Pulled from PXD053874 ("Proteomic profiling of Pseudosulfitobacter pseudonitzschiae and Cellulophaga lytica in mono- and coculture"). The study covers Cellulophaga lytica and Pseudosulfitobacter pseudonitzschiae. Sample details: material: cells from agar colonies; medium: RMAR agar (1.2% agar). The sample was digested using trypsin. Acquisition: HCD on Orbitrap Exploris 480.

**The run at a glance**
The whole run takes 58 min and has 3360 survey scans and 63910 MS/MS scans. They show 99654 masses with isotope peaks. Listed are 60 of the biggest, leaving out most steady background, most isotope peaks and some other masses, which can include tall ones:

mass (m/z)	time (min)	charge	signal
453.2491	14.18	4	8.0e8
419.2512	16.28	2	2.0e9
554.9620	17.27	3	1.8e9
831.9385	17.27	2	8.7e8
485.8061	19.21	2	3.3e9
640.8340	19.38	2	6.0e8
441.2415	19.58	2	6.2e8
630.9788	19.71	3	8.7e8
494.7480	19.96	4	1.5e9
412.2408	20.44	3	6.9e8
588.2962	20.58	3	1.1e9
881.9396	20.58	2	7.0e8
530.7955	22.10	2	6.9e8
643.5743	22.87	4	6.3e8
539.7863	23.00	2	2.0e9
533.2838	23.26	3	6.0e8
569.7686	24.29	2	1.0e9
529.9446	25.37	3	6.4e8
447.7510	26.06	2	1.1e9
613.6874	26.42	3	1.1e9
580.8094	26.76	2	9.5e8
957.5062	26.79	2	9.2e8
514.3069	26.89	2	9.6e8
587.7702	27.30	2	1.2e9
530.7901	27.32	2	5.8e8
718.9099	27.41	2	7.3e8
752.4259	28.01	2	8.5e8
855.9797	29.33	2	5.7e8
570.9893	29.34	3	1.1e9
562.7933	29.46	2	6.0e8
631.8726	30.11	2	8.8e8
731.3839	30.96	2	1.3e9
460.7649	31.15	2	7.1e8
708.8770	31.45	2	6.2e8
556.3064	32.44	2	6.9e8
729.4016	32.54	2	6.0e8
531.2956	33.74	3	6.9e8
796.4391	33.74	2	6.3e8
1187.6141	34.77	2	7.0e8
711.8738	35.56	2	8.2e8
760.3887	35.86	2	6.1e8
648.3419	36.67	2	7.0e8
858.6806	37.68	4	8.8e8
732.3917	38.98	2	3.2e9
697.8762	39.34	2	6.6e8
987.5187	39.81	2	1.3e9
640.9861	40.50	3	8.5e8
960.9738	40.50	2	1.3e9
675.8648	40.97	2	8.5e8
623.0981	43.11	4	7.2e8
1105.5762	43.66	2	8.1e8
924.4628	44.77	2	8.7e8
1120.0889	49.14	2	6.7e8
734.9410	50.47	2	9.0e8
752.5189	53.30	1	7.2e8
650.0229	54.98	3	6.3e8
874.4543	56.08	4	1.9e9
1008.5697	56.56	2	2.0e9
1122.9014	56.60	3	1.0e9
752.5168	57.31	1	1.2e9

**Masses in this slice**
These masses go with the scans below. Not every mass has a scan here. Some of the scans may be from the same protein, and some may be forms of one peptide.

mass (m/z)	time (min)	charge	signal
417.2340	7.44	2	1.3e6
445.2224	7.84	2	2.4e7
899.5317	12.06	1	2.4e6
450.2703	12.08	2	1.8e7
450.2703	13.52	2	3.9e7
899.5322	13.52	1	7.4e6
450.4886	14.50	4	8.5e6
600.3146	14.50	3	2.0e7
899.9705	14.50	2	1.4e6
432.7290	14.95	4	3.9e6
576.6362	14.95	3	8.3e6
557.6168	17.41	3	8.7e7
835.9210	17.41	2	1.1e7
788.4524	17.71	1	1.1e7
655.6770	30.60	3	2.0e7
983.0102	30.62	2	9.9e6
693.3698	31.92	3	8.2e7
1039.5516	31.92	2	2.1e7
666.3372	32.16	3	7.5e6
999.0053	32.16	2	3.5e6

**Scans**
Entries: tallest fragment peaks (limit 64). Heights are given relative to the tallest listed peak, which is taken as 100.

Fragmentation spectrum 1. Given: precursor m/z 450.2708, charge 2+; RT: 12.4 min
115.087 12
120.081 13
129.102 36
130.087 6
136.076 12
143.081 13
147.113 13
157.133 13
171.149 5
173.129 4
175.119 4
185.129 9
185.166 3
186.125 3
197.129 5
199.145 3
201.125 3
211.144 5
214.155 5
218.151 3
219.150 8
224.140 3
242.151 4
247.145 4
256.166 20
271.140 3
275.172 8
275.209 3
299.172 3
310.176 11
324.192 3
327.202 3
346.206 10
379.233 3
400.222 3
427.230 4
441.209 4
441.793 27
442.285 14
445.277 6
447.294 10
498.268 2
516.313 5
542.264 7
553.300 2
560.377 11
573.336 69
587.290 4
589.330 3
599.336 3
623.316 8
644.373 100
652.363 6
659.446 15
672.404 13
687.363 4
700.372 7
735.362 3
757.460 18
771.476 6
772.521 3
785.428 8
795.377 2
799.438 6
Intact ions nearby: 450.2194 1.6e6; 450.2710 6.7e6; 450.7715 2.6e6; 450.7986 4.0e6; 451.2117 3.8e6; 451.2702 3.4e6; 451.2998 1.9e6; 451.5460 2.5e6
Ion assignments:
147.113: y1 +K
218.151: y2 +A
275.172: y3 +G
346.206: y4 +A
445.277: y5 +V
516.313: y6 +A
573.336: y7 +G
644.373: y8 +A
757.460: y9 +I
379.233: y9^2
143.081: b2 +AA
256.166: b3 +I
327.202: b4 +A
129.102: y1-H2O
130.087: y1-NH3
201.125: y2-NH3
115.087: a2
157.133: internal-AI-CO
185.129: internal-AI
242.151: internal-IAG
299.172: internal-AGAV
Proposed sequence: AAIAGAVAGAK
Match confidence: secure, 99%

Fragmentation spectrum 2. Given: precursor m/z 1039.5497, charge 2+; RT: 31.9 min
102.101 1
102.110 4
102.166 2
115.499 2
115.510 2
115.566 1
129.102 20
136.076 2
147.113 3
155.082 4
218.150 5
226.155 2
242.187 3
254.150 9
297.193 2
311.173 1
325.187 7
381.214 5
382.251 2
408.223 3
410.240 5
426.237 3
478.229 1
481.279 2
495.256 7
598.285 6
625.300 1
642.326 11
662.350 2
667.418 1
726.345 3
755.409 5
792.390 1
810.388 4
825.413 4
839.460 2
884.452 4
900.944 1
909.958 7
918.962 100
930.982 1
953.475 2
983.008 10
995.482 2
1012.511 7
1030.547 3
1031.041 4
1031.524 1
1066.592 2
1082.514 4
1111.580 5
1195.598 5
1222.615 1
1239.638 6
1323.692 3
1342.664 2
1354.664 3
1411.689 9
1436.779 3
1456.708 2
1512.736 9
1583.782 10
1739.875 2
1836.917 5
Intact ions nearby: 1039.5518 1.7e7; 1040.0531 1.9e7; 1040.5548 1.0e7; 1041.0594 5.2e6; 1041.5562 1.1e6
Ion assignments:
147.113: y1 +K
218.150: y2 +A
381.214: y3 +Y
495.256: y4 +N
642.326: y5 +F
755.409: y6 +I
884.452: y7 +E
1012.511: y8 +Q
1111.580: y9 +V
1239.638: y10 +Q
1354.664: y11 +D
1411.689: y12 +G
1512.736: y13 +T
1583.782: y14 +A
792.390: y14^2
1739.875: y16 +GV
1836.917: y17 +P
918.962: y17^2
983.008: y18^2 +K
242.187: b2 +IK
667.418: b7
839.460: b9 +GD
1066.592: b11 +QV
1323.692: b13 +QE
662.350: b13^2
1436.779: b14 +I
930.982: b17^2 +FNY
129.102: y1-H2O
478.229: y4-NH3
625.300: y5-NH3
995.482: y8-NH3
1222.615: y10-NH3
909.958: y17-H2O^2
1030.547: prec-H2O^2
1031.041: prec-NH3^2
155.082: internal-PG
226.155: internal-KP
254.150: internal-PGV
325.187: internal-PGVA
426.237: internal-PGVAT
136.076: imm(Y)
Proposed sequence: IKPGVATGDQVQEIFNYAK
Match confidence: secure, 99%

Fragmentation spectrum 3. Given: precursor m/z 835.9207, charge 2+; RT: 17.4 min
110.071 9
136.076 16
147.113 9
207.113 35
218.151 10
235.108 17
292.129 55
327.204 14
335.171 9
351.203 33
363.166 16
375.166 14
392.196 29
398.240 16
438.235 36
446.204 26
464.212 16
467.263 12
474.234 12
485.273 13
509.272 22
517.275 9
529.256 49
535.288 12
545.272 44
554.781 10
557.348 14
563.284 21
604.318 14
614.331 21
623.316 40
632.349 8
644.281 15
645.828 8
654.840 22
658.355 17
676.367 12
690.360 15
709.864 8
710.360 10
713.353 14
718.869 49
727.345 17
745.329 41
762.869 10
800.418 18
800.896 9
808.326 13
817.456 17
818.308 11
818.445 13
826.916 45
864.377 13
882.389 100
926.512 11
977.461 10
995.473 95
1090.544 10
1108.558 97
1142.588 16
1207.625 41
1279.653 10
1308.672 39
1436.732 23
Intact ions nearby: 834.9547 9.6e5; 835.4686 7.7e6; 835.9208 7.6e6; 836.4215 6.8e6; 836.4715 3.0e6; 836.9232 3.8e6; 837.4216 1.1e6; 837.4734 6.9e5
Ion assignments:
147.113: y1 +K
218.151: y2 +A
392.196: y3 +C[+71.0371]
529.256: y4 +H
644.281: y5 +D
745.329: y6 +T
882.389: y7 +H
995.473: y8 +L
1108.558: y9 +I
554.781: y9^2
1207.625: y10 +V
604.318: y10^2
1308.672: y11 +T
654.840: y11^2
690.360: y12^2 +A
1436.732: y13 +G
718.869: y13^2
235.108: b2 +AY
292.129: b3 +G
363.166: b4 +A
464.212: b5 +T
563.284: b6 +V
676.367: b7 +I
926.512: b9 +LH
1142.588: b11 +TD
1279.653: b12 +H
727.345: b13^2 +C[+71.0371]
762.869: b14^2 +A
375.166: y3-NH3
864.377: y7-H2O
977.461: y8-H2O
1090.544: y9-H2O
709.864: y13-H2O^2
710.360: y13-NH3^2
446.204: b5-H2O
545.272: b6-H2O
658.355: b7-H2O
207.113: a2
335.171: a4
535.288: a6
826.916: prec-H2O^2
110.071: imm(H)
136.076: imm(Y)
Proposed sequence: AYGATVILHTDHC[+71.0371]AK
Match confidence: probable, 90%

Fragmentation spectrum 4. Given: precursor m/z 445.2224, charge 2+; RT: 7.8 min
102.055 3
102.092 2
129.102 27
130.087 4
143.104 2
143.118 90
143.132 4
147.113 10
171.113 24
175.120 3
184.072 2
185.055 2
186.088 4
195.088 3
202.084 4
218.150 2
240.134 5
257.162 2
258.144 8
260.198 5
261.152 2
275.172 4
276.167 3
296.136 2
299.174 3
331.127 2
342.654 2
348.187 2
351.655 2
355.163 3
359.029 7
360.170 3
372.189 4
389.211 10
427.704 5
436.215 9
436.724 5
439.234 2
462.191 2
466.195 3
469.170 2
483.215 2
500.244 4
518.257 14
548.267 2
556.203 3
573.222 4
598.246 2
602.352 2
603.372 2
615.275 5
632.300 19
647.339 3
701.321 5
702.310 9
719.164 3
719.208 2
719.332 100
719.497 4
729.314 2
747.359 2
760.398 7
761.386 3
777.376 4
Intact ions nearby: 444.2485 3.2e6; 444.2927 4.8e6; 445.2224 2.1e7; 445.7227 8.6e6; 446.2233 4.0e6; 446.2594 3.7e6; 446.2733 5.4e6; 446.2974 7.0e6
Ion assignments:
147.113: y1 +K
275.172: y2 +Q
389.211: y3 +N
518.257: y4 +E
632.300: y5 +N
719.332: y6 +S
360.170: y6^2
171.113: b2 +GL
258.144: b3 +S
372.189: b4 +N
615.275: b6 +EN
129.102: y1-H2O
130.087: y1-NH3
257.162: y2-H2O
500.244: y4-H2O
701.321: y6-H2O
702.310: y6-NH3
351.655: y6-NH3^2
240.134: b3-H2O
355.163: b4-NH3
598.246: b6-NH3
143.118: a2
436.215: prec-H2O^2
184.072: internal-SN-H2O
202.084: internal-SN
331.127: internal-SNE
102.055: imm(E)
Proposed sequence: GLSNENQK
Match confidence: secure, 99%

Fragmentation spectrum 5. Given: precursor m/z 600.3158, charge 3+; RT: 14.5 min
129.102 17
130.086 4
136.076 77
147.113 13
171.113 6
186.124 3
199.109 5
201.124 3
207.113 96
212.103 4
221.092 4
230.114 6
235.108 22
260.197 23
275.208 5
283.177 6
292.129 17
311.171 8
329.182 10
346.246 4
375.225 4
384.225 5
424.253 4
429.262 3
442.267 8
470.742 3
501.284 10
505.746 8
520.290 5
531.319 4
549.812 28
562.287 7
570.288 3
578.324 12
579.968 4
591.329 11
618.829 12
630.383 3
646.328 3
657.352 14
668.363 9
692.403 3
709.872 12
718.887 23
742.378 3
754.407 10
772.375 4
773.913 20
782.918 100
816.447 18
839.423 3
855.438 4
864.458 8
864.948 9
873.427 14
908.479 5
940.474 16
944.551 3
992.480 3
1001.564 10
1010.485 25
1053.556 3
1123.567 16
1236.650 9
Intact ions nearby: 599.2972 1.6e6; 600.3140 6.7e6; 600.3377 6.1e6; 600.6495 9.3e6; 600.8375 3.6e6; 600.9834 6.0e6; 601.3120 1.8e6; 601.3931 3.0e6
Compared with scan 3, the neutral mass is about 128.10 Da heavier. Shared peaks include scan 3's b2, b3 and y1. Moved by the same mass: scan 3's y2 to 346.246 (y3 here), y3 to 520.290 (y4 here), y4 to 657.352 (y5 here), y5 to 772.375 (y6 here), y6 to 873.427 (y7 here).
Ion assignments:
147.113: y1 +K
275.208: y2 +K
346.246: y3 +A
520.290: y4 +C[+71.0371]
657.352: y5 +H
329.182: y5^2
772.375: y6 +D
873.427: y7 +T
1010.485: y8 +H
505.746: y8^2
1123.567: y9 +L
562.287: y9^2
1236.650: y10 +I
618.829: y10^2
668.363: y11^2 +V
718.887: y12^2 +T
754.407: y13^2 +A
782.918: y14^2 +G
864.458: y15^2 +Y
235.108: b2 +AY
292.129: b3 +G
129.102: y1-H2O
130.086: y1-NH3
992.480: y8-H2O
773.913: y14-H2O^2
855.438: y15-H2O^2
207.113: a2
201.124: internal-TV
212.103: internal-GAT-H2O
221.092: internal-YG
230.114: internal-GAT
136.076: imm(Y)
Proposed sequence: AYGATVILHTDHC[+71.0371]AKK
Match confidence: probable, 90%
Looks chimeric with: TPGKGEVGVDLK (2+, m/z 600.34): b2 199.109, y2 260.197, y3 375.225, b4 384.225, b6 570.288, y6 630.383, y8 816.447, b10 940.474, y10 1001.564, b11 1053.556

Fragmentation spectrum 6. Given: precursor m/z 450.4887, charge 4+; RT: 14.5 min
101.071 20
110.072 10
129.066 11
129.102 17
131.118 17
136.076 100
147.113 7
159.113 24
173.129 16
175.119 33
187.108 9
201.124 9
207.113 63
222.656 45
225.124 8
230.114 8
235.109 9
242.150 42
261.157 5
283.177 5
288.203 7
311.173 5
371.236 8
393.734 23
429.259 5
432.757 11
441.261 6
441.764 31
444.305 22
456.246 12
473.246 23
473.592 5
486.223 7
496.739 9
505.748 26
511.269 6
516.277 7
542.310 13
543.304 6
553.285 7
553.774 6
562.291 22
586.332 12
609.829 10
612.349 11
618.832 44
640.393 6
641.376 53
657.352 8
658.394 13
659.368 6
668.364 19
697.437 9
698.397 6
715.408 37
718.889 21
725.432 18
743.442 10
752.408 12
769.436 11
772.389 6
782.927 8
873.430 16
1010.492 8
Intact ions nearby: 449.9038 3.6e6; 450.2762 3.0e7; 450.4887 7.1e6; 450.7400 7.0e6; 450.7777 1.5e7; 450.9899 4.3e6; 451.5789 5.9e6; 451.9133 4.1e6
The same neutral mass as scan 5, at another charge and at about the same time. Shared peaks include scan 5's y7, y8, y8^2, y9^2, y10^2, y11^2, y12^2 and y14^2.
Ion assignments:
147.113: y1 +K
657.352: y5
772.389: y6 +D
873.430: y7 +T
1010.492: y8 +H
505.748: y8^2
562.291: y9^2 +L
618.832: y10^2 +I
668.364: y11^2 +V
718.889: y12^2 +T
782.927: y14^2 +GA
235.109: b2 +AY
129.102: y1-H2O
496.739: y8-H2O^2
553.285: y9-H2O^2
553.774: y9-NH3^2
609.829: y10-H2O^2
659.368: y11-H2O^2
207.113: a2
230.114: internal-GAT
110.072: imm(H)
136.076: imm(Y)
Proposed sequence: AYGATVILHTDHC[+71.0371]AKK
Match confidence: probable, 90%
Looks chimeric with: LQVDRLR (2+, m/z 450.27): y1 175.119, b2 242.150, y2 288.203, y3 444.305, b4 456.246, b5 612.349, b6 725.432

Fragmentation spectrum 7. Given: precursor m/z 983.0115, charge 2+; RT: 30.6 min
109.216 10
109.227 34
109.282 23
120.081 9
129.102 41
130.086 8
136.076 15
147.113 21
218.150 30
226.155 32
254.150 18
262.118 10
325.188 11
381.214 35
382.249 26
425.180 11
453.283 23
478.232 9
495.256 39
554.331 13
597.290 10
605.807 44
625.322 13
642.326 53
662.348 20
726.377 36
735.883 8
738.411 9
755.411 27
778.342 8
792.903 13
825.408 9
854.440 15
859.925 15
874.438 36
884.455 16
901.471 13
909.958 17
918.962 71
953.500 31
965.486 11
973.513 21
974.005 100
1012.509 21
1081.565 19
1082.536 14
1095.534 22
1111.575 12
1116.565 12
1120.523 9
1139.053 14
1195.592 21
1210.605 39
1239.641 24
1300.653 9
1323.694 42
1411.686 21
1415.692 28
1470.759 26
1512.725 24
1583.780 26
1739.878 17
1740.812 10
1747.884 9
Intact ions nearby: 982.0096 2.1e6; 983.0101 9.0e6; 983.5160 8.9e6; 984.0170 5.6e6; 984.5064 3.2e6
Against scan 2, the neutral mass is about 113.08 Da lighter. The peaks in common include scan 2's y8, y9, y10, y12, y13, y14, y16 and y17^2. Moved by the same mass, divided by the ion's charge: that scan's b7 to 554.331 (b6 here), b9 to 726.377 (b8 here), b11 to 953.500 (b10 here), b13 to 1210.605 (b12 here), b13^2 to 605.807 (b12^2 here).
Ion assignments:
147.113: y1 +K
218.150: y2 +A
381.214: y3 +Y
495.256: y4 +N
642.326: y5 +F
755.411: y6 +I
884.455: y7 +E
1012.509: y8 +Q
1111.575: y9 +V
1239.641: y10 +Q
1411.686: y12 +GD
1512.725: y13 +T
1583.780: y14 +A
1739.878: y16 +GV
918.962: y17^2 +P
226.155: b2 +KP
382.249: b4 +GV
453.283: b5 +A
554.331: b6 +T
726.377: b8 +GD
854.440: b9 +Q
953.500: b10 +V
1081.565: b11 +Q
1210.605: b12 +E
605.807: b12^2
1323.694: b13 +I
662.348: b13^2
1470.759: b14 +F
735.883: b14^2
792.903: b15^2 +N
1747.884: b16 +Y
874.438: b16^2
909.958: b17^2 +A
129.102: y1-H2O
130.086: y1-NH3
478.232: y4-NH3
597.290: b12-NH3^2
974.005: prec-H2O^2
254.150: internal-PGV
262.118: internal-FN
325.188: internal-PGVA
425.180: internal-FNY
120.081: imm(F)
136.076: imm(Y)
Proposed sequence: KPGVATGDQVQEIFNYAK
Match confidence: secure, 99%

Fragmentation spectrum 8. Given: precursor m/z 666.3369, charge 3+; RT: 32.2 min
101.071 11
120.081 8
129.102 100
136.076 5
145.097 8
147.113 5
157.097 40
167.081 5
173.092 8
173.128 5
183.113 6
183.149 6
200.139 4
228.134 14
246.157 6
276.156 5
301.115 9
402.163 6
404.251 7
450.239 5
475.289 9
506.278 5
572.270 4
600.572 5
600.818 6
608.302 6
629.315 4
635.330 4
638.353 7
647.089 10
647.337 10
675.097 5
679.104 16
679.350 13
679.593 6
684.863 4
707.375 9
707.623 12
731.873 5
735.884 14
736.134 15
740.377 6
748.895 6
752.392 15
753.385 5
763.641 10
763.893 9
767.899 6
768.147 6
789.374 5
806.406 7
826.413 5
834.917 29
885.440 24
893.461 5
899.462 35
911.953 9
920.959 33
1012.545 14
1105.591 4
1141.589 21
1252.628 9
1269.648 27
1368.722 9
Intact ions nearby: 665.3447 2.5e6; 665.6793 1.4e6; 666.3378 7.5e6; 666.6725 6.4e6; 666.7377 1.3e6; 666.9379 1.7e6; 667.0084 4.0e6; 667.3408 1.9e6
Ion assignments:
147.113: y1 +K
276.156: y2 +E
404.251: y3 +K
475.289: y4 +A
638.353: y5 +Y
752.392: y6 +N
899.462: y7 +F
450.239: y7^2
1012.545: y8 +I
1141.589: y9 +E
1269.648: y10 +Q
635.330: y10^2
1368.722: y11 +V
684.863: y11^2
748.895: y12^2 +Q
806.406: y13^2 +D
834.917: y14^2 +G
885.440: y15^2 +T
920.959: y16^2 +A
157.097: b2 +GV
228.134: b3 +A
1252.628: y10-NH3
740.377: y12-NH3^2
911.953: y16-H2O^2
129.102: a2
200.139: a3
145.097: internal-AT-CO
173.092: internal-AT
301.115: internal-GDQ
402.163: internal-TGDQ
101.071: imm(Q)
120.081: imm(F)
136.076: imm(Y)
Proposed sequence: GVATGDQVQEIFNYAKEK
Match confidence: secure, 99%

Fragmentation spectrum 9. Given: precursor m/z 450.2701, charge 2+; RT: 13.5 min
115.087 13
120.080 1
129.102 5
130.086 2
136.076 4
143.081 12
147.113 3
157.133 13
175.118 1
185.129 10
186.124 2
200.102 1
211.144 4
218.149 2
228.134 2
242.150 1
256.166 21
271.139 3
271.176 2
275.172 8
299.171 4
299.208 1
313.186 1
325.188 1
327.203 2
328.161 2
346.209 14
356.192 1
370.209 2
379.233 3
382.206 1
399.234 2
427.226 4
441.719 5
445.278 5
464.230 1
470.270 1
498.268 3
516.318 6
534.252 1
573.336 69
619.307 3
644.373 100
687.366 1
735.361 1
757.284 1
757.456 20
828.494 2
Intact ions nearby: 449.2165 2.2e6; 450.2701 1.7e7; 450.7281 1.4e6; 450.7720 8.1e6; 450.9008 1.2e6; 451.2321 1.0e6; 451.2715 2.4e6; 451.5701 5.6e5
The same precursor as scan 1. The peaks in common include that scan's y3, y4, y5, y6, y7, y8, y9 and y9^2.
Ion assignments:
147.113: y1 +K
218.149: y2 +A
275.172: y3 +G
346.209: y4 +A
445.278: y5 +V
516.318: y6 +A
573.336: y7 +G
644.373: y8 +A
757.456: y9 +I
379.233: y9^2
828.494: y10 +A
143.081: b2 +AA
256.166: b3 +I
327.203: b4 +A
129.102: y1-H2O
130.086: y1-NH3
115.087: a2
299.208: a4
157.133: internal-AI-CO
185.129: internal-AI
200.102: internal-AGA
228.134: internal-GAV
242.150: internal-IAG
299.171: internal-AGAV
313.186: internal-AIAG
Proposed sequence: AAIAGAVAGAK
Match confidence: secure, 99%

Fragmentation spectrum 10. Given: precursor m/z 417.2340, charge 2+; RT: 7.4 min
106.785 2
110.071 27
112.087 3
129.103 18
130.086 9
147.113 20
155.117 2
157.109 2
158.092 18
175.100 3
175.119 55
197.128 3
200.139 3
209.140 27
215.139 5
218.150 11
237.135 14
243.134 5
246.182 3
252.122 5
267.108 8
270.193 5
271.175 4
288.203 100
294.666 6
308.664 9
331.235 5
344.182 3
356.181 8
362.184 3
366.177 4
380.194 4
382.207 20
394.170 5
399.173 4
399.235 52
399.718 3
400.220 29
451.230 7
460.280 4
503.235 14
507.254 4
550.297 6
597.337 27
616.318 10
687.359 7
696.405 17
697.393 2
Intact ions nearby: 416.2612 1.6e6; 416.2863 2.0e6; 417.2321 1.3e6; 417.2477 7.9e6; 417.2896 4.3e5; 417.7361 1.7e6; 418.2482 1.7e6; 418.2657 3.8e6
Ion assignments:
147.113: y1 +K
218.150: y2 +A
331.235: y3 +L
460.280: y4 +E
597.337: y5 +H
696.405: y6 +V
237.135: b2 +HV
503.235: b4 +HE
252.122: b4^2
616.318: b5 +L
308.664: b5^2
687.359: b6 +A
344.182: b6^2
129.103: y1-H2O
130.086: y1-NH3
200.139: y2-H2O
356.181: b3-H2O
209.140: a2
362.184: internal-HEL-H2O
366.177: internal-VHE
380.194: internal-HEL
451.230: internal-HELA
110.071: imm(H)
Proposed sequence: HVHELAK
Match confidence: probable, 90%

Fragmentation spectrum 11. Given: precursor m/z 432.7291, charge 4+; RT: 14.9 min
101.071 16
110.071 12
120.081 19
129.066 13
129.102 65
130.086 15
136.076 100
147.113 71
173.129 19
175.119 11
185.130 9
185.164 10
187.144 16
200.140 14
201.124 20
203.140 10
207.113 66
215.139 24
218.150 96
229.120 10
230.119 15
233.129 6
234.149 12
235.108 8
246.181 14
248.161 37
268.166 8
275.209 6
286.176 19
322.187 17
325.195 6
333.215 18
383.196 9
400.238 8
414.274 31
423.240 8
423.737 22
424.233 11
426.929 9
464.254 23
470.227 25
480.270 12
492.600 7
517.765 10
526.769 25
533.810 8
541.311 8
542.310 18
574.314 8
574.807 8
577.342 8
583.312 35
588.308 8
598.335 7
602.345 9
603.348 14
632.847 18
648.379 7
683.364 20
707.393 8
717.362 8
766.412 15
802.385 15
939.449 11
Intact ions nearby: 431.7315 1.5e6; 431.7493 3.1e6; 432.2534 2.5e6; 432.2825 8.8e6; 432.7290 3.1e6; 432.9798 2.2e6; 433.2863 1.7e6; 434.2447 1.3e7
Against scan 5, this peptide measures about 71.04 Da lighter. Recurring here: scan 5's b2, y1 and y2. Moved by the same mass, divided by the ion's charge: that scan's y7 to 802.385, y8 to 939.449, y8^2 to 470.227, y9^2 to 526.769, y10^2 to 583.312.
Ion assignments:
147.113: y1 +K
275.209: y2 +K
802.385: y7
939.449: y8 +H
470.227: y8^2
526.769: y9^2 +L
583.312: y10^2 +I
632.847: y11^2 +V
683.364: y12^2 +T
235.108: b2 +AY
129.102: y1-H2O
130.086: y1-NH3
517.765: y9-H2O^2
207.113: a2
110.071: imm(H)
136.076: imm(Y)
Proposed sequence: AYGATVILHTDHCAKK
Match confidence: probable, 90%

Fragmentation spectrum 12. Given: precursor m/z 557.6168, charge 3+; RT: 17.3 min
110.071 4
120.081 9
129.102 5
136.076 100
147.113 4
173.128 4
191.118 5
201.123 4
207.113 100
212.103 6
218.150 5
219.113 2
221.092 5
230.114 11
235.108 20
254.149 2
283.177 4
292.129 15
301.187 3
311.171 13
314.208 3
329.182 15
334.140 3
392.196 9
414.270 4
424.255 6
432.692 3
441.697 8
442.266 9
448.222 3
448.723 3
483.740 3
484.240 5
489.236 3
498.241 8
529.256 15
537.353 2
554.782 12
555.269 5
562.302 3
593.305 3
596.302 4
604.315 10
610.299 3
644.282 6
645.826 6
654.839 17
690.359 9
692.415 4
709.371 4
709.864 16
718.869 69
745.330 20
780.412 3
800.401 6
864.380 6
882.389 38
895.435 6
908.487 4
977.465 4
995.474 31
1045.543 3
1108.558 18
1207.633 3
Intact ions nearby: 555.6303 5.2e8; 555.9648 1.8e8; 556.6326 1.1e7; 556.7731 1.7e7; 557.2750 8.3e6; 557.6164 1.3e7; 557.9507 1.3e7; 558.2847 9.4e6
Same neutral mass as scan 3, at another charge and at about the same time. The peaks in common include scan 3's y8, y9, y9^2, y10, y10^2, y11^2, y12^2 and y13^2.
Ion assignments:
147.113: y1 +K
218.150: y2 +A
392.196: y3 +C[+71.0371]
529.256: y4 +H
644.282: y5 +D
745.330: y6 +T
882.389: y7 +H
441.697: y7^2
995.474: y8 +L
498.241: y8^2
1108.558: y9 +I
554.782: y9^2
1207.633: y10 +V
604.315: y10^2
654.839: y11^2 +T
690.359: y12^2 +A
718.869: y13^2 +G
800.401: y14^2 +Y
235.108: b2 +AY
292.129: b3 +G
129.102: y1-H2O
201.123: y2-NH3
864.380: y7-H2O
432.692: y7-H2O^2
977.465: y8-H2O
489.236: y8-H2O^2
709.864: y13-H2O^2
207.113: a2
212.103: internal-GAT-H2O
221.092: internal-YG
230.114: internal-GAT
314.208: internal-TVI
329.182: internal-GATV
110.071: imm(H)
136.076: imm(Y)
Proposed sequence: AYGATVILHTDHC[+71.0371]AK
Match confidence: probable, 90%

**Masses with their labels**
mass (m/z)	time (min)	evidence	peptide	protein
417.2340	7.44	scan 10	HVHELAK	Fructose-bisphosphate aldolase (F0RB83)
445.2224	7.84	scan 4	GLSNENQK	Fructose-bisphosphate aldolase (F0RB83)
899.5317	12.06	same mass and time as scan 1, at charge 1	AAIAGAVAGAK	Fructose-bisphosphate aldolase (F0RB83)
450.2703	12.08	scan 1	AAIAGAVAGAK	Fructose-bisphosphate aldolase (F0RB83)
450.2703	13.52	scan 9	AAIAGAVAGAK	Fructose-bisphosphate aldolase (F0RB83)
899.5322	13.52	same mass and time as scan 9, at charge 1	AAIAGAVAGAK	Fructose-bisphosphate aldolase (F0RB83)
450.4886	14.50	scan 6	AYGATVILHTDHC[+71.0371]AKK	Fructose-bisphosphate aldolase (F0RB83)
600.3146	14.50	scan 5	AYGATVILHTDHC[+71.0371]AKK	Fructose-bisphosphate aldolase (F0RB83)
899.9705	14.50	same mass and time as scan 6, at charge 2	AYGATVILHTDHC[+71.0371]AKK	Fructose-bisphosphate aldolase (F0RB83)
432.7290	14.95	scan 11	AYGATVILHTDHCAKK	Fructose-bisphosphate aldolase (F0RB83)
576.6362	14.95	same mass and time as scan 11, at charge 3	AYGATVILHTDHCAKK	Fructose-bisphosphate aldolase (F0RB83)
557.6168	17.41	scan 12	AYGATVILHTDHC[+71.0371]AK	Fructose-bisphosphate aldolase (F0RB83)
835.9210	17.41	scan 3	AYGATVILHTDHC[+71.0371]AK	Fructose-bisphosphate aldolase (F0RB83)
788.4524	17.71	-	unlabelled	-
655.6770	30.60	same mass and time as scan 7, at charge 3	KPGVATGDQVQEIFNYAK	Fructose-bisphosphate aldolase (F0RB83)
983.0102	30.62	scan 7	KPGVATGDQVQEIFNYAK	Fructose-bisphosphate aldolase (F0RB83)
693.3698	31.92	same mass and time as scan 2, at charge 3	IKPGVATGDQVQEIFNYAK	Fructose-bisphosphate aldolase (F0RB83)
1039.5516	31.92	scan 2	IKPGVATGDQVQEIFNYAK	Fructose-bisphosphate aldolase (F0RB83)
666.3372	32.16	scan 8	GVATGDQVQEIFNYAKEK	Fructose-bisphosphate aldolase (F0RB83)
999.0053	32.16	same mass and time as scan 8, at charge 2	GVATGDQVQEIFNYAKEK	Fructose-bisphosphate aldolase (F0RB83)

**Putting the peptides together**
- Scans 1, 2, 3, 4, 5, 6, 7, 8, 9, 10, 11 and 12: 8 peptides of Fructose-bisphosphate aldolase (Celly_0650, F0RB83). These scans cover residues 5-25 and 70-111 of its 355 residues.